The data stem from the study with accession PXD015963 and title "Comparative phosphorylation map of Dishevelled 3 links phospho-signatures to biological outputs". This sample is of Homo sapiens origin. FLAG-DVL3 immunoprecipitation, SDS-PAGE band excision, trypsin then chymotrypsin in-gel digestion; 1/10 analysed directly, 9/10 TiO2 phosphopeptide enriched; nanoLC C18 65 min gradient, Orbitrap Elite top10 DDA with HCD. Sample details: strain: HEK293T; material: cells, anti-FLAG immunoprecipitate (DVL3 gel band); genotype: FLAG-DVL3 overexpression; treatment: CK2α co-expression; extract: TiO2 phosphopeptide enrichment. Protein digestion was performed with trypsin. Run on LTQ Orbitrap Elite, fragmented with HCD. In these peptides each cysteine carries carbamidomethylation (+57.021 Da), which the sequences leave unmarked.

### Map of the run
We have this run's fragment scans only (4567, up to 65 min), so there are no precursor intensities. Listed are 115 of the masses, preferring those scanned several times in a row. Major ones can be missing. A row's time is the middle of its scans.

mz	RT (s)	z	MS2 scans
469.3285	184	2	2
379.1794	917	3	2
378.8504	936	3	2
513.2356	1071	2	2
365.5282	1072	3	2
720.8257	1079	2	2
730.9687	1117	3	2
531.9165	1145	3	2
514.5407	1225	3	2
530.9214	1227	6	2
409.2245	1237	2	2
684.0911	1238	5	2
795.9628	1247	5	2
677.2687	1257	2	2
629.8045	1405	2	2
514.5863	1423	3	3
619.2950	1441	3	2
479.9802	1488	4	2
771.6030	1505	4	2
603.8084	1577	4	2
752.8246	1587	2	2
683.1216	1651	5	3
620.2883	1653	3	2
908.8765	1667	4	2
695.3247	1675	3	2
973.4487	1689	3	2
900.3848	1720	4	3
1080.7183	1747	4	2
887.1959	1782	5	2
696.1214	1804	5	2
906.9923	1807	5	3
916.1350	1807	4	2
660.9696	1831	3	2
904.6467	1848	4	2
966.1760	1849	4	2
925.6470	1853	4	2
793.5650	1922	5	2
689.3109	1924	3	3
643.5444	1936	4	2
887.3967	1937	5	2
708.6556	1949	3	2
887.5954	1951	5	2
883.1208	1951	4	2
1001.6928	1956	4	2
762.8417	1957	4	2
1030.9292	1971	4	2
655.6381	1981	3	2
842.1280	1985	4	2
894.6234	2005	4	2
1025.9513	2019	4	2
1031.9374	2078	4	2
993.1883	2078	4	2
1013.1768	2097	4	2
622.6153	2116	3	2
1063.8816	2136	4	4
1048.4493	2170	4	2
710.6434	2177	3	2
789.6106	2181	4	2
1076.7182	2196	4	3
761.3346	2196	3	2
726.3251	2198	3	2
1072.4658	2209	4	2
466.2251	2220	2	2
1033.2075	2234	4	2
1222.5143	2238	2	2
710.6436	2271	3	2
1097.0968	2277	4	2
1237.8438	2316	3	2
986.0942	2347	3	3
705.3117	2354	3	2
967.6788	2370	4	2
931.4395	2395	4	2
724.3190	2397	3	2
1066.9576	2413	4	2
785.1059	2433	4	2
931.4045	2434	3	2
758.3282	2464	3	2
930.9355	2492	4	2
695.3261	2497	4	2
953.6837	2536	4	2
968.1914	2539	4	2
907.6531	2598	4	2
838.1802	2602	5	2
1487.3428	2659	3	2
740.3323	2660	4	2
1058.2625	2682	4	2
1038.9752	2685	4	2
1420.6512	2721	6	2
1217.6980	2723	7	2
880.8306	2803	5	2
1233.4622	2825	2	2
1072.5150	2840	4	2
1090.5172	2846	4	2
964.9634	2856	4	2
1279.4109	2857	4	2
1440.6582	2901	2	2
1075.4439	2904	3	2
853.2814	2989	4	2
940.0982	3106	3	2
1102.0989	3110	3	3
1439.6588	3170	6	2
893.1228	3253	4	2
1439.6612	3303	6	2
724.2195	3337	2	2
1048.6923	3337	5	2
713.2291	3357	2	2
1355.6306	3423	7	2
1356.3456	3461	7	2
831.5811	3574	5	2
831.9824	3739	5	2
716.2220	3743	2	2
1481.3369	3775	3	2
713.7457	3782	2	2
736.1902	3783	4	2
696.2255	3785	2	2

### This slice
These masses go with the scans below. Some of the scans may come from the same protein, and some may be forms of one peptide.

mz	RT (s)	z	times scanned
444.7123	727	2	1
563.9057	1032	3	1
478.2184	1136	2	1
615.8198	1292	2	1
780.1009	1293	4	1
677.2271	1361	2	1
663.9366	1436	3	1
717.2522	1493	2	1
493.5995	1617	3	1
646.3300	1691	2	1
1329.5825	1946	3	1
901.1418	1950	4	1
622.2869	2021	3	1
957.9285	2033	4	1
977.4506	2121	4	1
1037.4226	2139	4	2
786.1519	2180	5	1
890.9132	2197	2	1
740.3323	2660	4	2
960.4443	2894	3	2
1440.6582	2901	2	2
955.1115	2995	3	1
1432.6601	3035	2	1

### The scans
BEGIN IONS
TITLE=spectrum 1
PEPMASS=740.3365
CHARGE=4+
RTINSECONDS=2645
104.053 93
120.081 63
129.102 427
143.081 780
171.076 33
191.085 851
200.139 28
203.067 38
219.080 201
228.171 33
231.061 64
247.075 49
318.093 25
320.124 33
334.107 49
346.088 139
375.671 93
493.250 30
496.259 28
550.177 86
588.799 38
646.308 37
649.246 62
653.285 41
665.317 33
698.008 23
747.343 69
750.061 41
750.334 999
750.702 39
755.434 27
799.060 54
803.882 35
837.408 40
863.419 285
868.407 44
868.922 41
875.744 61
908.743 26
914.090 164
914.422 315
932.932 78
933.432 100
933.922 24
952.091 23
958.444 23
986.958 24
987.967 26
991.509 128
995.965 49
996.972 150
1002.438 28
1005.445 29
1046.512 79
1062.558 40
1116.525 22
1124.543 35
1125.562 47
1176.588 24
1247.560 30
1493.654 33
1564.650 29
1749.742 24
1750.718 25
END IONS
Ions assigned:
- y4, 493.250
- y5, 653.285
- y6, 750.334
- y6^2+, 375.671
- y7, 863.419
- y8, 991.509
- y8^2+, 496.259
- y9, 1062.558
- y10, 1176.588
- y10^2+, 588.799
- y11^2+, 646.308
- y13^2+, 747.343
- y14^2+, 803.882
- y15^2+, 868.407
- y16^2+, 932.932
- y17^2+, 996.972
- y18^2+, 1046.512
- y18^3+, 698.008
- y20^2+, 1124.543
- y21^3+, 799.060
- y22^3+, 837.408
- y23^3+, 875.744
- y24^3+, 914.090
- b2, 219.080
- b3, 334.107
- y17-18^2+, 987.967
- a2, 191.085
- int. AK, 200.139
- int. SD, 203.067
- int. VK, 228.171
- int. DD, 231.061
- int. MD, 247.075
- int. SDD, 318.093
- int. DFG, 320.124
- int. DDD, 346.088
- immonium M, 104.053
- immonium F, 120.081
- y24^3+ 13C, 914.422
- y16^2+ 13C, 933.432
Possible sequences:
#1 SMDDDFGVVKEEISDDNAKLPCFNGR | firm
Source protein: Segment polarity protein dishevelled homolog DVL-3 (DVL3, Q92997)

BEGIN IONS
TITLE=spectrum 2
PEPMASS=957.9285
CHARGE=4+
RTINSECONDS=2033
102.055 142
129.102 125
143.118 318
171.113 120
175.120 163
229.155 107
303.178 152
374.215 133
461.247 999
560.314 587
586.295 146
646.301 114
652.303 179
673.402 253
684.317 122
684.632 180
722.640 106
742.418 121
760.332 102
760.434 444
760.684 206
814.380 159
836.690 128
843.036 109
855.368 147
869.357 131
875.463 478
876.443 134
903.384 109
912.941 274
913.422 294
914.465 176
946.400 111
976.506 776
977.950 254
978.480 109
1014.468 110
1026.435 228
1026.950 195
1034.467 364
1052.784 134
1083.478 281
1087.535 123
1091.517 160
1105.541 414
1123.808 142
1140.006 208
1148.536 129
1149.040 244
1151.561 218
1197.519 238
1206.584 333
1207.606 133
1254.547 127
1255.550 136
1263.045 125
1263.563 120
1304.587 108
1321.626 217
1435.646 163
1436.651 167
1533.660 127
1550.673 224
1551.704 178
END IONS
Ions assigned:
- y1, 175.120
- y2, 303.178
- y3, 374.215
- y4, 461.247
- y5, 560.314
- y6, 673.402
- y7, 760.434
- y8, 875.463
- y9, 976.506
- y10, 1105.541
- y11, 1206.584
- y12, 1321.626
- y13, 1435.646
- y14, 1550.673
- b2, 171.113
- b6, 586.295
- b11, 1151.561
- b17^2+, 814.380
- b20^2+, 1026.435
- b20^3+, 684.632
- b21^2+, 1083.478
- b21^3+, 722.640
- b22^2+, 1140.006
- b22^3+, 760.332
- b23^2+, 1197.519
- b24^2+, 1254.547
- b24^3+, 836.690
- b30^3+, 1052.784
- y7-18, 742.418
- y10-18, 1087.535
- y12-17, 1304.587
- y12-18^2+, 652.303
- y14-17, 1533.660
- b19-98^2+, 912.941
- b21-98^2+, 1034.467
- b23-98^2+, 1148.536
- b25-98^2+, 1263.045
- a2, 143.118
- immonium E, 102.055
- b23-98^2+ 13C, 1149.040
- y13 13C, 1436.651
Possible sequences:
#1 GIGDSRPPSFHPHAGGGS[Phospho]QENLDNDTETDSLVSAQR | good
#2 GIGDSRPPS[Phospho]FHPHAGGGSQENLDNDTETDSLVSAQR | speculative
Positional isomers that this scan does not fully resolve.
Source protein: Segment polarity protein dishevelled homolog DVL-3 (DVL3, Q92997)

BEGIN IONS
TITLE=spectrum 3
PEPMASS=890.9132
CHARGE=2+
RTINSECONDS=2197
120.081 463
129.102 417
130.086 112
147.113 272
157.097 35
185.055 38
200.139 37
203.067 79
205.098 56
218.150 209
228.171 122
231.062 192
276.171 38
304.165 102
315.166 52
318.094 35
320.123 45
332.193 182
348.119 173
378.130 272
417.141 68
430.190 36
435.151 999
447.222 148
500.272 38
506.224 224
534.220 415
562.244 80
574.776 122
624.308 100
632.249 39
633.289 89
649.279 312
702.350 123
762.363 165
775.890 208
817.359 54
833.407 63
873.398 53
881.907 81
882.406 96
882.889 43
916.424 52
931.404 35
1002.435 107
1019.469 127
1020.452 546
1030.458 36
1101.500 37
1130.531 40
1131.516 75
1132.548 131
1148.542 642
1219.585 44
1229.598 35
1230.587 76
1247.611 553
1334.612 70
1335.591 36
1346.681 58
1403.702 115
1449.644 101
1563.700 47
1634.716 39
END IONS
Ions assigned:
- y1, 147.113
- y2, 218.150
- y3, 332.193
- y4, 447.222
- y5, 562.244
- y6, 649.279
- y7, 762.363
- y9, 1020.452
- y10, 1148.542
- y10^2+, 574.776
- y11, 1247.611
- y11^2+, 624.308
- y12, 1346.681
- y13, 1403.702
- y13^2+, 702.350
- y14^2+, 775.890
- y15^2+, 833.407
- b2, 231.062
- b3, 378.130
- b4, 435.151
- b5, 534.220
- b6, 633.289
- b9, 1019.469
- b10, 1132.548
- b11, 1219.585
- b12, 1334.612
- b13, 1449.644
- b15, 1634.716
- y1-18, 129.102
- y1-17, 130.086
- y2-18, 200.139
- y3-17, 315.166
- y4-17, 430.190
- y6-17, 632.249
- y10-18, 1130.531
- y10-17, 1131.516
- y11-18, 1229.598
- y11-17, 1230.587
- b4-18, 417.141
- b8-17, 873.398
- b9-17, 1002.435
- a2, 203.067
- a5, 506.224
- prec-18^2+, 881.907
- prec-17^2+, 882.406
- int. GV, 157.097
- int. FG, 205.098
- int. VK, 228.171
- int. FGV, 304.165
- int. SDD, 318.094
- int. DFG, 320.123
- int. KEEI, 500.272
- immonium F, 120.081
Possible sequences:
#1 DDFGVVKEEISDDNAK | firm
Source protein: Segment polarity protein dishevelled homolog DVL-3 (DVL3, Q92997)

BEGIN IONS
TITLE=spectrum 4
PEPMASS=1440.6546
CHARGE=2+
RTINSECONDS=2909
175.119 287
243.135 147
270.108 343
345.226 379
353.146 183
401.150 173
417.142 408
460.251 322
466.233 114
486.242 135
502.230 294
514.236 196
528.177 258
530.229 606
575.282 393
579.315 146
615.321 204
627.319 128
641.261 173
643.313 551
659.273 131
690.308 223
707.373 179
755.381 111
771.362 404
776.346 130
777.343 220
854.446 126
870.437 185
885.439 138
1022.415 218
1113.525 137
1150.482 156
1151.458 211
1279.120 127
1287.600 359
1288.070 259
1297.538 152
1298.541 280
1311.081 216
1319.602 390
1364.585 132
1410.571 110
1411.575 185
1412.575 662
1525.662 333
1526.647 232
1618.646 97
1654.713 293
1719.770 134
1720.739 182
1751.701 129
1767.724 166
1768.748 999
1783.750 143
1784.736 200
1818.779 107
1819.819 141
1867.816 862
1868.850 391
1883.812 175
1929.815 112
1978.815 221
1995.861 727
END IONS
Ions assigned:
- y1, 175.119
- y3, 345.226
- y4, 460.251
- y5, 575.282
- y6, 690.308
- y7, 777.343
- y9, 1022.415
- y10, 1151.458
- y11, 1298.541
- y12, 1412.575
- y13, 1525.662
- y14, 1654.713
- y15, 1768.748
- y16, 1867.816
- y17, 1995.861
- y23^2+, 1319.602
- b2, 243.135
- b6, 659.273
- b8, 885.439
- y15-17, 1751.701
- y17-17, 1978.815
- y23-64^2+, 1287.600
- y23-17^2+, 1311.081
- b6-18, 641.261
- int. PGD, 270.108
- int. PGDM[Oxidation], 417.142
- int. PGDM[Oxidation]L, 530.229
- int. PGDM[Oxidation]LL, 643.313
Possible sequences:
#1 IEPGDM[Oxidation]LLQVNEINFENMSN[Deamidated]DDAVR | fair
#2 IEP[Oxidation]GDMLLQVNEINFENMSN[Deamidated]DDAVR | speculative
Positional isomers that this scan does not fully resolve.
Source protein: Segment polarity protein dishevelled homolog DVL-3 (DVL3, Q92997)

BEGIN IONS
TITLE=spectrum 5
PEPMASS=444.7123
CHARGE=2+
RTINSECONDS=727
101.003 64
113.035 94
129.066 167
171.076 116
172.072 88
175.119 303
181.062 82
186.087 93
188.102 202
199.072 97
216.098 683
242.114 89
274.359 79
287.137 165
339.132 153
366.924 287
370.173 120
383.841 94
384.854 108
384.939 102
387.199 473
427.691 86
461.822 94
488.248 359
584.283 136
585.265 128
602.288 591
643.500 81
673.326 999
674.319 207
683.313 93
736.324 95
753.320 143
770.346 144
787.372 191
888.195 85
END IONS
Ions assigned:
- y1, 175.119
- y3, 387.199
- y4, 488.248
- y5, 602.288
- y6, 673.326
- y7, 787.372
- b2, 216.098
- b3, 287.137
- y3-17, 370.173
- y5-18, 584.283
- y5-17, 585.265
- y7-17, 770.346
- b2-17, 199.072
- a2, 188.102
- int. NA, 186.087
Possible sequences:
#1 TNANTPDR | firm
Source protein: Chymotrypsinogen A (P00766, Bos taurus), a common contaminant

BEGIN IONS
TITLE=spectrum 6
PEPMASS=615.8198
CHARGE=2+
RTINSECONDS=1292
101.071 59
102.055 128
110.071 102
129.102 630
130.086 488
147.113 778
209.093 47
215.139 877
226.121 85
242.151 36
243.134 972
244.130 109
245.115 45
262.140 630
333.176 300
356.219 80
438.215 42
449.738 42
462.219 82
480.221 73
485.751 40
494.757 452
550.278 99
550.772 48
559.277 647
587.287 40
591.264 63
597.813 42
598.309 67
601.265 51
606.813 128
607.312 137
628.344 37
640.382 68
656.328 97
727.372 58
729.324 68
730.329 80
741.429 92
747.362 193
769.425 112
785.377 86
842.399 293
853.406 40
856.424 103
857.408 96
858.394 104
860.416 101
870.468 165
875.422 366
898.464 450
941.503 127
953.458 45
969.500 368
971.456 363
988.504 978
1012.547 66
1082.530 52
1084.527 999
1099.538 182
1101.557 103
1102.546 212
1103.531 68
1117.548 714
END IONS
Ions assigned:
- y1, 147.113
- y2, 262.140
- y3, 333.176
- y4, 462.219
- y5, 591.264
- y6, 747.362
- y7, 875.422
- y7^2+, 438.215
- y8, 988.504
- y8^2+, 494.757
- y9, 1117.548
- y9^2+, 559.277
- b2, 243.134
- b3, 356.219
- b5, 640.382
- b6, 769.425
- b7, 898.464
- b7^2+, 449.738
- b8, 969.500
- b9, 1084.527
- y1-18, 129.102
- y1-17, 130.086
- y2-18, 244.130
- y2-17, 245.115
- y7-18, 857.408
- y7-17, 858.394
- y8-18^2+, 485.751
- y9-18, 1099.538
- y9-18^2+, 550.278
- a2, 215.139
- a6, 741.429
- a7, 870.468
- a8, 941.503
- prec-18^2+, 606.813
- prec-17^2+, 607.312
- int. LQ, 242.151
- immonium Q, 101.071
- immonium E, 102.055
Possible sequences:
#1 IELQREEADK | firm
Source protein: Heterogeneous nuclear ribonucleoprotein U-like protein 1 (HNRNPUL1, Q9BUJ2)

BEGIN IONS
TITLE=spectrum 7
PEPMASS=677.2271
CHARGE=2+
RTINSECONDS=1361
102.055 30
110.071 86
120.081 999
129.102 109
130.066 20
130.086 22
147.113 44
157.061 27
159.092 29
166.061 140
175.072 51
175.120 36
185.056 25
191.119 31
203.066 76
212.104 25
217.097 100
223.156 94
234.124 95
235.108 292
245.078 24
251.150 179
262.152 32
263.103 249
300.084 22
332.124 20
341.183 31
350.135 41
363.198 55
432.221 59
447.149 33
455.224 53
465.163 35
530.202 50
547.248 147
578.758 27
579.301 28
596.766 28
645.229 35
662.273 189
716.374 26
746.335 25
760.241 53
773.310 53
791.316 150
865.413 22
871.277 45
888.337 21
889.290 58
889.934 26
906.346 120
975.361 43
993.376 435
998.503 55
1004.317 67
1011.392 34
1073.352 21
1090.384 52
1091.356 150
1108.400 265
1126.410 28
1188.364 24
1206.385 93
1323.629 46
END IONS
Ions assigned:
- y1, 175.120
- y2, 262.152
- y3, 363.198
- y4, 530.202
- y5, 645.229
- y6, 760.241
- y7, 889.290
- y8, 1004.317
- y9, 1091.356
- y10, 1206.385
- b2, 263.103
- b3, 350.135
- b4, 465.163
- y4-98, 432.221
- y5-98, 547.248
- y6-98, 662.273
- y7-98, 791.316
- y7-18, 871.277
- y8-98, 906.346
- y9-98, 993.376
- y9-18, 1073.352
- y10-98, 1108.400
- y10-18, 1188.364
- b3-18, 332.124
- b4-18, 447.149
- a2, 235.108
- int. DS-28, 175.072
- int. DS-18, 185.056
- int. DS, 203.066
- int. DE, 245.078
- immonium E, 102.055
- immonium F, 120.081
Possible sequences:
#1 FDSDEDDS[Phospho]TSR | good
#2 FDSDEDDST[Phospho]SR | speculative
Positional isomers that this scan does not fully resolve.
Source protein: Segment polarity protein dishevelled homolog DVL-3 (DVL3, Q92997)

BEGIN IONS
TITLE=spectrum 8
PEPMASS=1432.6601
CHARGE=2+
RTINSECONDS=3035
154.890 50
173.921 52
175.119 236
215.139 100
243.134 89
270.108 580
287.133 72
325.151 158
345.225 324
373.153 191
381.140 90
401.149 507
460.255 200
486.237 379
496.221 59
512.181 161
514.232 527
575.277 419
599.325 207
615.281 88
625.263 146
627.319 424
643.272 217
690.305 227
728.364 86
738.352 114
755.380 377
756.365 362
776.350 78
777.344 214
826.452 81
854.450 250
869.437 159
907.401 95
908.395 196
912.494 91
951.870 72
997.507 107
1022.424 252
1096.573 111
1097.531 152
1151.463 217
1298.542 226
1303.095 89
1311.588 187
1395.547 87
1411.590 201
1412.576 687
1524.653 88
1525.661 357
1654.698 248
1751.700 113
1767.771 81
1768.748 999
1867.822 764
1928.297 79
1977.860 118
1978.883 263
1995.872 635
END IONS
Ions assigned:
- y1, 175.119
- y3, 345.225
- y4, 460.255
- y5, 575.277
- y6, 690.305
- y7, 777.344
- y8, 908.395
- y9, 1022.424
- y10, 1151.463
- y11, 1298.542
- y12, 1412.576
- y13, 1525.661
- y14, 1654.698
- y15, 1768.748
- y16, 1867.822
- y17, 1995.872
- y23^2+, 1311.588
- b2, 243.134
- b6, 643.272
- b7, 756.365
- b8, 869.437
- b9, 997.507
- b10, 1096.573
- y12-17, 1395.547
- y15-17, 1751.700
- y17-18, 1977.860
- y17-17, 1978.883
- y23-17^2+, 1303.095
- b6-18, 625.263
- b7-18, 738.352
- a2, 215.139
- a6, 615.281
- a7, 728.364
- int. PGD, 270.108
- int. PGDM, 401.149
- int. PGDML, 514.232
- int. PGDMLL, 627.319
Possible sequences:
#1 IEPGDMLLQVNEINFENMSN[Deamidated]DDAVR | firm
Source protein: Segment polarity protein dishevelled homolog DVL-3 (DVL3, Q92997)

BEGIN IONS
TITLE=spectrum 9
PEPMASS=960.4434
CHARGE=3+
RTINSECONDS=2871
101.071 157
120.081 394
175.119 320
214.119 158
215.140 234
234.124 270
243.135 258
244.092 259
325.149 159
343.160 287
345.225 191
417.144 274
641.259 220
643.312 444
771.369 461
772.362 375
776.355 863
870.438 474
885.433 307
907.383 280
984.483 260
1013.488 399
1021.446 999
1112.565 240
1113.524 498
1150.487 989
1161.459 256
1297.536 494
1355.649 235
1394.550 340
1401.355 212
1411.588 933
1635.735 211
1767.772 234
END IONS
Against scan 8, this peptide measures about 15.00 Da heavier. Recurring here: that scan's b2, y1 and y3.
Ions assigned:
- y1, 175.119
- y3, 345.225
- y7, 776.355
- y8, 907.383
- y9, 1021.446
- y10, 1150.487
- y11, 1297.536
- y12, 1411.588
- y15, 1767.772
- b2, 243.135
- b7, 772.362
- b8, 885.433
- b9, 1013.488
- b10, 1112.565
- b12, 1355.649
- y12-17, 1394.550
- y14-18, 1635.735
- b6-18, 641.259
- a2, 215.140
- int. VN, 214.119
- int. NE, 244.092
- int. VNE-18, 325.149
- int. VNE, 343.160
- int. PGDM[Oxidation], 417.144
- int. PGDM[Oxidation]LL, 643.312
- immonium Q, 101.071
- immonium F, 120.081
Possible sequences:
#1 IEPGDM[Oxidation]LLQVNEINFENMSNDDAVR | good
Source protein: Segment polarity protein dishevelled homolog DVL-3 (DVL3, Q92997)

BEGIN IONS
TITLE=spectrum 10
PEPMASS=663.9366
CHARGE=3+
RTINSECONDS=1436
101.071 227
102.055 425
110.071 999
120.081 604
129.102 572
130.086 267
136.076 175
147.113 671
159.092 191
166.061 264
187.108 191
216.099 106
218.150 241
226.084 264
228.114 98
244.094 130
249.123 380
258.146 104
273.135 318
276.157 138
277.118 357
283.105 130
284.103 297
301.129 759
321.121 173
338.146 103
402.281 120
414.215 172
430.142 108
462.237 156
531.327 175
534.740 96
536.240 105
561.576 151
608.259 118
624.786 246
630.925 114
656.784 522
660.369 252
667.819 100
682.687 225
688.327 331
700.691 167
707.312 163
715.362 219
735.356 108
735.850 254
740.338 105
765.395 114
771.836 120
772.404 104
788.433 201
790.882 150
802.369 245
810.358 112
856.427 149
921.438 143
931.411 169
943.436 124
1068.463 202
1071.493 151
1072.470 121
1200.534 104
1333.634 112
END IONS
Ions assigned:
- y1, 147.113
- y2, 276.157
- y3, 462.237
- y5, 688.327
- y6, 802.369
- y7, 931.411
- y8, 1068.463
- y8^2+, 534.740
- y9^2+, 608.259
- y10^2+, 656.784
- y11^2+, 707.312
- y12^2+, 771.836
- b2, 244.094
- y1-18, 129.102
- y1-17, 130.086
- y2-18, 258.146
- y10-64^2+, 624.786
- b2-18, 226.084
- b3-18, 283.105
- b4-18, 430.142
- a1, 102.055
- a2, 216.099
- immonium H, 110.071
- immonium W, 159.092
Possible sequences:
#1 ENGM[Oxidation]ETPM[Oxidation]HENPEWEK | firm
Source protein: Leukocyte receptor cluster member 8 (LENG8, Q96PV6)

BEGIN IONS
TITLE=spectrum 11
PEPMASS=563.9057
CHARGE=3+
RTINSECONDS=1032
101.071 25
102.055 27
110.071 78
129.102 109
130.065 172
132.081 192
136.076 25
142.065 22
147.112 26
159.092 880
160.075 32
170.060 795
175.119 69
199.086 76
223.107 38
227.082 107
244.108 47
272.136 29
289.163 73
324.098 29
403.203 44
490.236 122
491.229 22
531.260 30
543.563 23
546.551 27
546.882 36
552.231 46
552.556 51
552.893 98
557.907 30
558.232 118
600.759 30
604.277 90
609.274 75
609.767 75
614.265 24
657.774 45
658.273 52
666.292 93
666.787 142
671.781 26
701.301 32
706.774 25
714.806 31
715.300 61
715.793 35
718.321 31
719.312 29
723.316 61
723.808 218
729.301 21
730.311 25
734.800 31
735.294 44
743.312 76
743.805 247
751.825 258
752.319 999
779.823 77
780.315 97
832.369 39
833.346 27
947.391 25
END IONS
Ions assigned:
- y1, 175.119
- y2, 289.163
- y3, 403.203
- y4, 490.236
- y5, 604.277
- y6, 718.321
- y7, 832.369
- y8, 947.391
- y10^2+, 609.274
- y11^2+, 666.787
- y12^2+, 723.808
- y13^2+, 752.319
- b2, 244.108
- b6, 743.312
- y2-17, 272.136
- y6-17, 701.301
- y10-17^2+, 600.759
- y11-18^2+, 657.774
- y11-17^2+, 658.273
- y12-18^2+, 714.806
- y12-17^2+, 715.300
- y13-17^2+, 743.805
- prec-18^3+, 557.907
- prec-17^3+, 558.232
- immonium W, 159.092
Possible sequences:
#1 WGNN[Deamidated]NRDNNNSNNR | tentative
#2 WGN[Deamidated]NNRDNNNSNNR | speculative
#3 WGNNN[Deamidated]RDNNNSNNR | speculative
Positional isomers that this scan does not fully resolve.
Source protein: Heterogeneous nuclear ribonucleoprotein U-like protein 1 (HNRNPUL1, Q9BUJ2)

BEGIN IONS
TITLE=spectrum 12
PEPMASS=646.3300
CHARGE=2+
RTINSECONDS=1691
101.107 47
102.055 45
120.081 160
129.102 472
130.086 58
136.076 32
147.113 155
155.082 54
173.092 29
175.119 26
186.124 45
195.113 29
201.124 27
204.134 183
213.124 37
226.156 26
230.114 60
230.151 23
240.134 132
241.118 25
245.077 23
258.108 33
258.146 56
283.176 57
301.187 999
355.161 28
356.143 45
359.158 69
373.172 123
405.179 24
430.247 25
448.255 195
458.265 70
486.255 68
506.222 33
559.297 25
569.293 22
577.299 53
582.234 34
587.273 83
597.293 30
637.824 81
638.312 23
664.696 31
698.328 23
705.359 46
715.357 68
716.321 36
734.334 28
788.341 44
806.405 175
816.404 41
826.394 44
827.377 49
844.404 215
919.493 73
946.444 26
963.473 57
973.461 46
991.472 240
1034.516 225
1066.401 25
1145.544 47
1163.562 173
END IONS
Ions assigned:
- y1, 147.113
- y2, 204.134
- y3, 301.187
- y4, 448.255
- y5, 577.299
- y6, 705.359
- y7, 806.405
- y8, 919.493
- y9, 1034.516
- y10, 1163.562
- b2, 258.146
- b3, 373.172
- b4, 486.255
- b6, 715.357
- b7, 844.404
- b8, 991.472
- b10, 1145.544
- y1-18, 129.102
- y1-17, 130.086
- y2-18, 186.124
- y3-18, 283.176
- y4-18, 430.247
- b2-18, 240.134
- b2-17, 241.118
- b3-18, 355.161
- b3-17, 356.143
- b5-18, 569.293
- b6-17, 698.328
- b7-18, 826.394
- b7-17, 827.377
- b8-18, 973.461
- a1, 101.107
- a2, 230.151
- a8, 963.473
- prec-17^2+, 637.824
- int. PG, 155.082
- int. TQ, 230.114
- int. ED, 245.077
- int. QE, 258.108
- int. TQE, 359.158
- int. QEF, 405.179
- int. TQEF, 506.222
- immonium E, 102.055
- immonium F, 120.081
Possible sequences:
#1 KEDITQEFPGK | firm
Source protein: Eukaryotic translation initiation factor 4 gamma 2 (EIF4G2, P78344)

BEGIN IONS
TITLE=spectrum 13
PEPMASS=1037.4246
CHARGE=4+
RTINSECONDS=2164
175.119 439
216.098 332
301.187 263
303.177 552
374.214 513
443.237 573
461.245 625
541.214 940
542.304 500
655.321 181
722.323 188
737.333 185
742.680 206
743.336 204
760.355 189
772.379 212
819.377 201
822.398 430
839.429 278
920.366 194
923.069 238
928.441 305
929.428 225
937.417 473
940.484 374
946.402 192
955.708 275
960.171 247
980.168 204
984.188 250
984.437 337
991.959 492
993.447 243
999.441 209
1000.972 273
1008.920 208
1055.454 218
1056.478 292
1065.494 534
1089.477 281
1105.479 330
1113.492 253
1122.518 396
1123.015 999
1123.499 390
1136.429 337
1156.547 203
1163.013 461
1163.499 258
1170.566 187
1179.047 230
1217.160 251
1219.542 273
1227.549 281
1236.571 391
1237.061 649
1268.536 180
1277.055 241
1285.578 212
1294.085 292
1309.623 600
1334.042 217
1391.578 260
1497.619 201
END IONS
Relative to scan 2, this peptide measures about 317.98 Da heavier. Shared peaks include that scan's y1, y2 and y3.
Ions assigned:
- y1, 175.119
- y2, 303.177
- y3, 374.214
- y4, 541.214
- y7, 920.366
- y9, 1136.429
- b3, 216.098
- b13, 1309.623
- b13^2+, 655.321
- b15^2+, 772.379
- b21^2+, 1000.972
- b22^2+, 1065.494
- b23^2+, 1122.518
- b24^2+, 1179.047
- b25^2+, 1236.571
- y4-98, 443.237
- y5-98, 542.304
- y7-98, 822.398
- y8-98, 937.417
- b20-17^2+, 928.441
- b21-18^2+, 991.959
- b22-18^2+, 1056.478
- b23-18^2+, 1113.492
- b25-18^2+, 1227.549
- b29-17^2+, 1497.619
- b23^2+ 13C, 1123.015
Possible sequences:
#1 TGGIGDSRPPSFHPHAGGGSQENLDNDT[Phospho]ETDS[Phospho]LVS[Phospho]AQR | fair
#2 TGGIGDSRPPSFHPHAGGGSQENLDNDTET[Phospho]DS[Phospho]LVS[Phospho]AQR | speculative
#3 TGGIGDSRPPSFHPHAGGGS[Phospho]QENLDNDTETDS[Phospho]LVS[Phospho]AQR | speculative
Positional isomers that this scan does not fully resolve.
Source protein: Segment polarity protein dishevelled homolog DVL-3 (DVL3, Q92997)

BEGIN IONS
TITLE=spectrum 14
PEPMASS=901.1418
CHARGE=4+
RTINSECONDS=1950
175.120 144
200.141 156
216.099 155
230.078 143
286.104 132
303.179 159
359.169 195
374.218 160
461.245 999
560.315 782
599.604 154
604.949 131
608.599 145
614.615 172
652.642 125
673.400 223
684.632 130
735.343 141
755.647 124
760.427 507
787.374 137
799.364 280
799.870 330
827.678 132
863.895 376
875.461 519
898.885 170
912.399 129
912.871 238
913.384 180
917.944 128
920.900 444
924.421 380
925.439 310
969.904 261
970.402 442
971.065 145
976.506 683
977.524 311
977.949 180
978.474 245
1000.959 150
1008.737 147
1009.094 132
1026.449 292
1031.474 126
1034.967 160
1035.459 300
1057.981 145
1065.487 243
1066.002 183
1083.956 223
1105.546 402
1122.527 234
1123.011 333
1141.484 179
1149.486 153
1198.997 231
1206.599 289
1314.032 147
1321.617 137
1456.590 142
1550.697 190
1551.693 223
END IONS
Relative to scan 2, this peptide measures about 227.15 Da lighter. Recurring here: that scan's y6, y7, y8, y9, y10, y11, y12 and y14. Shifted by that mass, divided by the ion's charge: scan 2's b11 to 924.421 (b8 here), b20^2+ to 912.871 (b17^2+ here), b21^2+ to 969.904 (b18^2+ here), b22^2+ to 1026.449 (b19^2+ here), b22^3+ to 684.632 (b19^3+ here).
Ions assigned:
- y1, 175.120
- y2, 303.179
- y3, 374.218
- y4, 461.245
- y5, 560.315
- y6, 673.400
- y7, 760.427
- y8, 875.461
- y9, 976.506
- y10, 1105.546
- y11, 1206.599
- y12, 1321.617
- y14, 1550.697
- b3, 359.169
- b7, 787.374
- b8, 924.421
- b17^2+, 912.871
- b18^2+, 969.904
- b19^2+, 1026.449
- b19^3+, 684.632
- b20^2+, 1083.956
- b15-98^2+, 735.343
- b16-98^2+, 799.364
- b17-98^2+, 863.895
- b18-98^2+, 920.900
- b20-98^2+, 1034.967
- b22-98^2+, 1149.486
- b27-17^2+, 1456.590
- int. DN, 230.078
- b16-98^2+ 13C, 799.870
- b18^2+ 13C, 970.402
- y14 13C, 1551.693
Possible sequences:
#1 DSRPPSFHPHAGGGS[Phospho]QENLDNDTETDSLVSAQR | firm
Source protein: Segment polarity protein dishevelled homolog DVL-3 (DVL3, Q92997)

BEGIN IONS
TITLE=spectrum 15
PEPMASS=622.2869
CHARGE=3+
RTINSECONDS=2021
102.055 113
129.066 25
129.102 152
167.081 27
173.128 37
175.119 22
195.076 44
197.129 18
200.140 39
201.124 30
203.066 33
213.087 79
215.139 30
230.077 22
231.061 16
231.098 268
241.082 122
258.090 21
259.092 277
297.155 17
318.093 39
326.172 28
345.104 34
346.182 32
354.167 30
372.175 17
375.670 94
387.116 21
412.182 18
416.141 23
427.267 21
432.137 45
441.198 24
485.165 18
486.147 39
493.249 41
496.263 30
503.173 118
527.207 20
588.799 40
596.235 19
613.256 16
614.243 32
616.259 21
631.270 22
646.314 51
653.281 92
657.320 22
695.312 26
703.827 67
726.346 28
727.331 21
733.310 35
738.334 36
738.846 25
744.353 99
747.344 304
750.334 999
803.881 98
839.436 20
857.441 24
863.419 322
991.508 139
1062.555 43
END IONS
Relative to scan 1, the neutral mass is about 1093.48 Da lighter. Recurring here: that scan's y7, y8, y8^2+, y9, y10^2+, y11^2+, y13^2+ and y14^2+.
Ions assigned:
- y1, 175.119
- y3, 346.182
- y4, 493.249
- y5, 653.281
- y6, 750.334
- y6^2+, 375.670
- y7, 863.419
- y8, 991.508
- y8^2+, 496.263
- y9, 1062.555
- y10^2+, 588.799
- y11^2+, 646.314
- y12^2+, 703.827
- y13^2+, 747.344
- y14^2+, 803.881
- b2, 259.092
- b3, 372.175
- y6-17, 733.310
- y12-17^2+, 695.312
- y13-18^2+, 738.334
- b2-18, 241.082
- b3-18, 354.167
- b4-18, 441.198
- a1, 102.055
- a2, 231.098
- int. IS-28, 173.128
- int. AK, 200.140
- int. IS, 201.124
- int. SD, 203.066
- int. DN, 230.077
- int. DD, 231.061
- int. PC, 258.090
- int. SDD, 318.093
- int. DDN, 345.104
- int. DDNA, 416.141
- int. NAKL, 427.267
- int. SDDN, 432.137
Possible sequences:
#1 EEISDDNAKLPCFNGR | firm
Source protein: Segment polarity protein dishevelled homolog DVL-3 (DVL3, Q92997)

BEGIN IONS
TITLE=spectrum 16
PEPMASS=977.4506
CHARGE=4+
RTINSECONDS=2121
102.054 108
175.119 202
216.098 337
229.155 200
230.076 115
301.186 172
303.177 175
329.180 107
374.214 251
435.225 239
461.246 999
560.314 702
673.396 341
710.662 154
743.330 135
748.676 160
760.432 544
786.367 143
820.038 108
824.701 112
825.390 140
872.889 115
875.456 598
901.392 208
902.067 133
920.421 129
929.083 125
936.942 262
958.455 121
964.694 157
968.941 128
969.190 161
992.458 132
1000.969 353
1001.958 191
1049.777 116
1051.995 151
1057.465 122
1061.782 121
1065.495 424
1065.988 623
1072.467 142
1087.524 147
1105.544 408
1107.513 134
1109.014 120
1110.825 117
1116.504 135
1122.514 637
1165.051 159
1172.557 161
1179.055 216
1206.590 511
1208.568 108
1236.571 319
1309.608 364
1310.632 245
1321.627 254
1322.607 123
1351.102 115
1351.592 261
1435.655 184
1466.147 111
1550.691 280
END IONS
Relative to scan 2, this peptide measures about 78.09 Da heavier. Shared peaks include scan 2's y6, y7, y8, y10, y11, y12, y13 and y14. Shifted by that mass, divided by the ion's charge: scan 2's b20^2+ to 1065.495 (b22^2+ here), b20^3+ to 710.662 (b22^3+ here), b21^2+ to 1122.514 (b23^2+ here), b21^3+ to 748.676 (b23^3+ here), b22^2+ to 1179.055 (b24^2+ here).
Ions assigned:
- y1, 175.119
- y2, 303.177
- y3, 374.214
- y4, 461.246
- y5, 560.314
- y6, 673.396
- y7, 760.432
- y8, 875.456
- y10, 1105.544
- y11, 1206.590
- y12, 1321.627
- y13, 1435.655
- y14, 1550.691
- b3, 216.098
- b4, 329.180
- b12, 1172.557
- b20^2+, 936.942
- b21^2+, 1000.969
- b22^2+, 1065.495
- b22^3+, 710.662
- b23^2+, 1122.514
- b23^3+, 748.676
- b24^2+, 1179.055
- b24^3+, 786.367
- b25^2+, 1236.571
- b25^3+, 824.701
- b27^2+, 1351.102
- b29^2+, 1466.147
- b31^3+, 1049.777
- b33^3+, 1116.504
- y10-18, 1087.524
- b21-17^2+, 992.458
- a4, 301.186
- int. DN, 230.076
- immonium E, 102.054
- b22^2+ 13C, 1065.988
- b27^2+ 13C, 1351.592
Possible sequences:
#1 TGGIGDSRPPSFHPHAGGGSQENLDNDTETDSLVSAQR | firm
Source protein: Segment polarity protein dishevelled homolog DVL-3 (DVL3, Q92997)

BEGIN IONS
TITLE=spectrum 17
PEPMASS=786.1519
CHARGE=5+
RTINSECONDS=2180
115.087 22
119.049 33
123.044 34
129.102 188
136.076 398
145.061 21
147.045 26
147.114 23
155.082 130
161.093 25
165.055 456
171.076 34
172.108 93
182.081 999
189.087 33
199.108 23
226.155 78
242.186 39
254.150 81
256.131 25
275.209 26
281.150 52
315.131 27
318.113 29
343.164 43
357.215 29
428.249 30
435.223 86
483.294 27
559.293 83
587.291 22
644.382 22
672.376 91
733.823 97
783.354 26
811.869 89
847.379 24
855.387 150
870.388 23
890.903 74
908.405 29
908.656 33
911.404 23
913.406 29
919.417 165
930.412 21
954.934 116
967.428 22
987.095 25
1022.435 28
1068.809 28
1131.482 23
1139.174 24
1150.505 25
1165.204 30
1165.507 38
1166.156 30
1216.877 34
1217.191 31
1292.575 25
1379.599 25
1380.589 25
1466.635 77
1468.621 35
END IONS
Ions assigned: no ion series assigned
Possible sequences: unknown

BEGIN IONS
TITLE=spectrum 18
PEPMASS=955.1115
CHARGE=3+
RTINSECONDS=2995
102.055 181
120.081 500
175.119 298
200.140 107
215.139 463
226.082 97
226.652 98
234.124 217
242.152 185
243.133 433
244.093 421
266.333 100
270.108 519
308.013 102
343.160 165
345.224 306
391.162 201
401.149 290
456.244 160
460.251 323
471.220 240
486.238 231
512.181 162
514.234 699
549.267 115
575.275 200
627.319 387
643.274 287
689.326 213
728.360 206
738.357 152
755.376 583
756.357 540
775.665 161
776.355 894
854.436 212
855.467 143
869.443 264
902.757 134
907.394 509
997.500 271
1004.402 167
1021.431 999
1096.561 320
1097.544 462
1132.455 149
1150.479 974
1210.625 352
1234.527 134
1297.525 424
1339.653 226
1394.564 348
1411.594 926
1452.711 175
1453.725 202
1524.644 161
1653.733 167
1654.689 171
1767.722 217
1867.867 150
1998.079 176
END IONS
Compared with scan 8, the neutral mass is about 0.99 Da lighter. Shared peaks include that scan's b7, b8, b9, b10, y1, y3, y4 and y5. Moved by the same mass: scan 8's y6 to 689.326, y7 to 776.355, y8 to 907.394, y9 to 1021.431, y10 to 1150.479.
Ions assigned:
- y1, 175.119
- y3, 345.224
- y4, 460.251
- y5, 575.275
- y6, 689.326
- y7, 776.355
- y8, 907.394
- y9, 1021.431
- y10, 1150.479
- y12, 1411.594
- y14, 1653.733
- b2, 243.133
- b6, 643.274
- b7, 756.357
- b8, 869.443
- b9, 997.500
- b10, 1096.561
- b11, 1210.625
- b12, 1339.653
- y9-17, 1004.402
- y10-18, 1132.455
- y12-17, 1394.564
- b7-18, 738.357
- a2, 215.139
- a7, 728.360
- int. NE-18, 226.082
- int. LQ, 242.152
- int. NE, 244.093
- int. PGD, 270.108
- int. VNE, 343.160
- int. NFE, 391.162
- int. PGDM, 401.149
- int. VNEI, 456.244
- int. QVNE, 471.220
- int. PGDML, 514.234
- int. PGDMLL, 627.319
- immonium E, 102.055
- immonium F, 120.081
Possible sequences:
#1 IEPGDMLLQVNEINFENMSNDDAVR | firm
Source protein: Segment polarity protein dishevelled homolog DVL-3 (DVL3, Q92997)

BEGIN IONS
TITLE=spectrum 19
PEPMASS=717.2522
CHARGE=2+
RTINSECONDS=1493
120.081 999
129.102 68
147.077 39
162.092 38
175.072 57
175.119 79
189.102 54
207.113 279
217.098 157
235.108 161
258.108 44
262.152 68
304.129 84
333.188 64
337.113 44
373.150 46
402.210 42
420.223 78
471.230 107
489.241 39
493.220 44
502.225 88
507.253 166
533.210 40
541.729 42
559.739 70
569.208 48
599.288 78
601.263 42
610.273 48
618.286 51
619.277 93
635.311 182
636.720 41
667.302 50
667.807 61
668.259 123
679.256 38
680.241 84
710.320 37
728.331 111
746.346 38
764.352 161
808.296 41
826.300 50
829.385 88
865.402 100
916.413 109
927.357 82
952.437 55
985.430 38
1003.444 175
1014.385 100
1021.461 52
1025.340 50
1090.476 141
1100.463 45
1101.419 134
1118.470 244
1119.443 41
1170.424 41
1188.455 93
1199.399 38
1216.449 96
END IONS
Ions assigned:
- y1, 175.119
- y2, 262.152
- y3, 333.188
- y4, 420.223
- y5, 507.253
- y6, 635.311
- y7, 764.352
- y8, 865.402
- y10, 1199.399
- b2, 235.108
- y4-18, 402.210
- y5-18, 489.241
- y6-17, 618.286
- y7-18, 746.346
- y9-18, 1014.385
- y10-98, 1101.419
- y11-98, 1188.455
- b2-18, 217.098
- b3-98, 304.129
- a2, 207.113
- prec-98^2+, 668.259
- int. SS-28, 147.077
- int. SS, 175.072
- int. EQ, 258.108
- immonium F, 120.081
Possible sequences:
#1 FSS[Phospho]S[Phospho]TEQSSASR | fair
#2 FSSS[Phospho]T[Phospho]EQSSASR | speculative
Positional isomers that this scan does not fully resolve.
Source protein: Segment polarity protein dishevelled homolog DVL-3 (DVL3, Q92997) (or a close relative)

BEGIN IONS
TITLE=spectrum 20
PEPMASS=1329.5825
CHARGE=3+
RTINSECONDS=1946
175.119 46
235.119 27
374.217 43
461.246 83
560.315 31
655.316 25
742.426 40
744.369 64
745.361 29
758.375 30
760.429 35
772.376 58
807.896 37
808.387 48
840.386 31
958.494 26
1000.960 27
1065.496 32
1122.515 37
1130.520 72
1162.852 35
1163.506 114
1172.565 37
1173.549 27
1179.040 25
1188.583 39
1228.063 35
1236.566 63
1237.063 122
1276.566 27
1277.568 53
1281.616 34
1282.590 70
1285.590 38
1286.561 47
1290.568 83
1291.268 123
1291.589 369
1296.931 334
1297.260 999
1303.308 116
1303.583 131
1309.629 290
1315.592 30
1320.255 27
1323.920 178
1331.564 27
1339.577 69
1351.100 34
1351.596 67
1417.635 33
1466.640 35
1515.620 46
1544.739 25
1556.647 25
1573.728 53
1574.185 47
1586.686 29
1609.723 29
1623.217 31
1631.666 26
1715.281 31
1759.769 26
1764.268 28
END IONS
Relative to scan 16, the neutral mass is about 79.95 Da heavier. The peaks in common include that scan's b23^2+, b24^2+, b25^2+, b27^2+, y1, y3, y4 and y5. Shifted by that mass: scan 16's y7 to 840.386, y11 to 1286.561, y13 to 1515.620.
Ions assigned:
- y1, 175.119
- y3, 374.217
- y4, 461.246
- y5, 560.315
- y7, 840.386
- y11, 1286.561
- y13, 1515.620
- y25^2+, 1339.577
- b8, 744.369
- b12, 1172.565
- b13, 1309.629
- b13^2+, 655.316
- b15^2+, 772.376
- b16^2+, 807.896
- b21^2+, 1000.960
- b22^2+, 1065.496
- b23^2+, 1122.515
- b24^2+, 1179.040
- b25^2+, 1236.566
- b27^2+, 1351.100
- b31^2+, 1574.185
- y7-98, 742.426
- y9-98, 958.494
- y11-98, 1188.583
- y13-98, 1417.635
- y25-98^2+, 1290.568
- b25-17^2+, 1228.063
- prec-98^3+, 1296.931
- prec-17^3+, 1323.920
- b25^2+ 13C, 1237.063
- prec-98^3+ 13C, 1297.260
- b27^2+ 13C, 1351.596
Possible sequences:
#1 TGGIGDSRPPSFHPHAGGGSQENLDNDTETDS[Phospho]LVSAQR | fair
#2 TGGIGDSRPPSFHPHAGGGSQENLDNDTET[Phospho]DSLVSAQR | speculative
Positional isomers that this scan does not fully resolve.
Source protein: Segment polarity protein dishevelled homolog DVL-3 (DVL3, Q92997)

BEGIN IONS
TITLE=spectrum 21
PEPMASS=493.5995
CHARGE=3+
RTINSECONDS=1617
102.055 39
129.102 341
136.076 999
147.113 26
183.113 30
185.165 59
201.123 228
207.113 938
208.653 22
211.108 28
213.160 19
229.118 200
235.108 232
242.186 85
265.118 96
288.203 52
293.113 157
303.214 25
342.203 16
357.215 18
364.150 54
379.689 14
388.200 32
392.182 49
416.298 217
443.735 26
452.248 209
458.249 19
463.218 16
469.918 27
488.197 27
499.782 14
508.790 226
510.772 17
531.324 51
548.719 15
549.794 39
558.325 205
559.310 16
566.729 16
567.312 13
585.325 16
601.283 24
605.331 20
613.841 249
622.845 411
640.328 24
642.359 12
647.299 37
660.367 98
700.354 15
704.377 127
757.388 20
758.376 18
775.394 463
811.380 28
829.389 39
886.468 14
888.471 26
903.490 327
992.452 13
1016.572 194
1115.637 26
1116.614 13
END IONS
Ions assigned:
- y1, 147.113
- y2, 303.214
- y3, 416.298
- y3^2+, 208.653
- y4, 531.324
- y5, 660.367
- y6, 775.394
- y6^2+, 388.200
- y7, 903.490
- y7^2+, 452.248
- y8, 1016.572
- y8^2+, 508.790
- y9, 1115.637
- y9^2+, 558.325
- y10^2+, 622.845
- y11^2+, 704.377
- y11^3+, 469.918
- b2, 235.108
- b3, 364.150
- b4, 463.218
- y1-18, 129.102
- y5-18, 642.359
- y6-18, 757.388
- y6-17^2+, 379.689
- y7-17, 886.468
- y7-17^2+, 443.735
- y8-18^2+, 499.782
- y10-18^2+, 613.841
- a2, 207.113
- int. VL-28, 185.165
- int. EV-28, 201.123
- int. EV-18, 211.108
- int. VL, 213.160
- int. EV, 229.118
- int. LK, 242.186
- int. YE-28, 265.118
- int. YE, 293.113
- int. EVL, 342.203
- int. LKD, 357.215
- int. YEV, 392.182
- int. KDED, 488.197
- immonium E, 102.055
- immonium Y, 136.076
Possible sequences:
#1 AYEVLKDEDLRK | firm
Source protein: DnaJ homolog subfamily C member 10 (DNAJC10, Q8IXB1)

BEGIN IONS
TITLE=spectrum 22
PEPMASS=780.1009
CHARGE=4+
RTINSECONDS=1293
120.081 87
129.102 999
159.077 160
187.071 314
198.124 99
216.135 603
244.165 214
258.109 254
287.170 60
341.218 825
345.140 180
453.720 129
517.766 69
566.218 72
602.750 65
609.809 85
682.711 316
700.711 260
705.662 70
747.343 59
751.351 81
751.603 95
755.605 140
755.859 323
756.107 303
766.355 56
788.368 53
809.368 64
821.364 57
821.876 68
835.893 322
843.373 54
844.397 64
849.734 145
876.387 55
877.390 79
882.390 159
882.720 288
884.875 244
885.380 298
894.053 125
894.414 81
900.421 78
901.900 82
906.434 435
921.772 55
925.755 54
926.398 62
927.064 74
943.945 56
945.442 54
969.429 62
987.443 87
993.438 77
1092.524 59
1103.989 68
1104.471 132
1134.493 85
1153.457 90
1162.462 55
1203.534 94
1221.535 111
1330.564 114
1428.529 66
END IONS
Ions assigned:
- y2, 244.165
- y3, 341.218
- y7, 809.368
- y8, 906.434
- y8^2+, 453.720
- y9^2+, 517.766
- y11^2+, 609.809
- y17^2+, 884.875
- y26^3+, 882.390
- b2, 187.071
- b3, 258.109
- b4, 345.140
- b9, 843.373
- b10, 900.421
- b11, 987.443
- b12, 1134.493
- b13, 1221.535
- b28^3+, 926.398
- y1-18, 129.102
- y17-98^2+, 835.893
- b11-18, 969.429
- b13-18, 1203.534
- b13-17^2+, 602.750
- b22-98^2+, 993.438
- a2, 159.077
- prec-98^4+, 755.605
- int. SK-18, 198.124
- int. SK, 216.135
- int. ASK, 287.170
- int. PSDHE, 566.218
- immonium F, 120.081
- prec-98^4+ 13C, 755.859
- prec-98^4+ 13C2, 756.107
- y26^3+ 13C, 882.720
- y17^2+ 13C, 885.380
Possible sequences:
#1 DAASKPSGEGSFSKPGDGGS[Phospho]PSKPSDHEPPK | firm
Source protein: Insulin receptor substrate 4 (IRS4, O14654)

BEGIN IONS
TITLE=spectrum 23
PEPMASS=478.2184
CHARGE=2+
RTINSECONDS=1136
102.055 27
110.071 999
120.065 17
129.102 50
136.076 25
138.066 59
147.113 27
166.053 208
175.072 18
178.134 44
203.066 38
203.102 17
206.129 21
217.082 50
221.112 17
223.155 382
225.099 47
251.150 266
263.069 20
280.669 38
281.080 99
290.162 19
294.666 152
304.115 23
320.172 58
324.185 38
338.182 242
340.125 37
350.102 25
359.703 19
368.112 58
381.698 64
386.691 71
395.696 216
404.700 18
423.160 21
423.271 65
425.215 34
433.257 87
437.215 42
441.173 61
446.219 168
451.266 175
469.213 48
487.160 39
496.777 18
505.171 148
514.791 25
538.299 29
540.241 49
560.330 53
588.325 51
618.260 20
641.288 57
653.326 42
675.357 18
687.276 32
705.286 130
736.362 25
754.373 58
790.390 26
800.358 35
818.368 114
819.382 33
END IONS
Ions assigned:
- y2, 338.182
- y3, 451.266
- b4, 505.171
- b5, 618.260
- y2-18, 320.172
- y3-18, 433.257
- b2-18, 225.099
- b4-64, 441.173
- b4-18, 487.160
- prec-64^2+, 446.219
- prec-18^2+, 469.213
- immonium Y, 136.076
Possible sequences:
#1 QNM[Oxidation]DIYR | tentative
#2 S[Phospho]LSHLYR | speculative
Different peptides fit this precursor.

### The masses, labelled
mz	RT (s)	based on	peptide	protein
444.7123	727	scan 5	TNANTPDR	Chymotrypsinogen A (P00766) of Bos taurus, a contaminant
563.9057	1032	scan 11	WGNN[Deamidated]NRDNNNSNNR (site uncertain)	HNRNPUL1
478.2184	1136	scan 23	QNM[Oxidation]DIYR (only a guess)	-
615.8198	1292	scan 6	IELQREEADK	HNRNPUL1
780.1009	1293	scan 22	DAASKPSGEGSFSKPGDGGS[Phospho]PSKPSDHEPPK	IRS4
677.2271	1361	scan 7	FDSDEDDS[Phospho]TSR (site uncertain)	DVL3
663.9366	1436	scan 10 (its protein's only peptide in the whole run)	ENGM[Oxidation]ETPM[Oxidation]HENPEWEK	LENG8 (rests on one peptide)
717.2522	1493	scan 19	FSS[Phospho]S[Phospho]TEQSSASR (site uncertain)	DVL3 (or a close relative)
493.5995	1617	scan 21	AYEVLKDEDLRK	DNAJC10
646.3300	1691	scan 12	KEDITQEFPGK	EIF4G2
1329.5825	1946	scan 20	TGGIGDSRPPSFHPHAGGGSQENLDNDTETDS[Phospho]LVSAQR (site uncertain)	DVL3
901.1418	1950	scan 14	DSRPPSFHPHAGGGS[Phospho]QENLDNDTETDSLVSAQR	DVL3
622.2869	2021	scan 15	EEISDDNAKLPCFNGR	DVL3
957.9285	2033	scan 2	GIGDSRPPSFHPHAGGGS[Phospho]QENLDNDTETDSLVSAQR (site uncertain)	DVL3
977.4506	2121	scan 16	TGGIGDSRPPSFHPHAGGGSQENLDNDTETDSLVSAQR	DVL3
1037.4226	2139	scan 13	TGGIGDSRPPSFHPHAGGGSQENLDNDT[Phospho]ETDS[Phospho]LVS[Phospho]AQR (site uncertain)	DVL3
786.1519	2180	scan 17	unknown	-
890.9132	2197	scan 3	DDFGVVKEEISDDNAK	DVL3
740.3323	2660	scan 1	SMDDDFGVVKEEISDDNAKLPCFNGR	DVL3
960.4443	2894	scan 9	IEPGDM[Oxidation]LLQVNEINFENMSNDDAVR	DVL3
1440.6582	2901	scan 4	IEPGDM[Oxidation]LLQVNEINFENMSN[Deamidated]DDAVR (site uncertain)	DVL3
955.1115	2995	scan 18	IEPGDMLLQVNEINFENMSNDDAVR	DVL3
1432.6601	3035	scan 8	IEPGDMLLQVNEINFENMSN[Deamidated]DDAVR	DVL3

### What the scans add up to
- Scans 1, 2, 3, 4, 7, 8, 9, 13, 14, 15, 16, 18, 19 and 20: 9 peptides of Segment polarity protein dishevelled homolog DVL-3 (DVL3, Q92997). These scans cover residues 48-73, 106-143, 190-212 and 293-317 of its 716 residues. 1 of the peptides could also come from a close relative.
- Scans 6 and 11: 2 peptides of Heterogeneous nuclear ribonucleoprotein U-like protein 1 (HNRNPUL1, Q9BUJ2). These scans cover residues 580-589 and 672-685 of its 856 residues.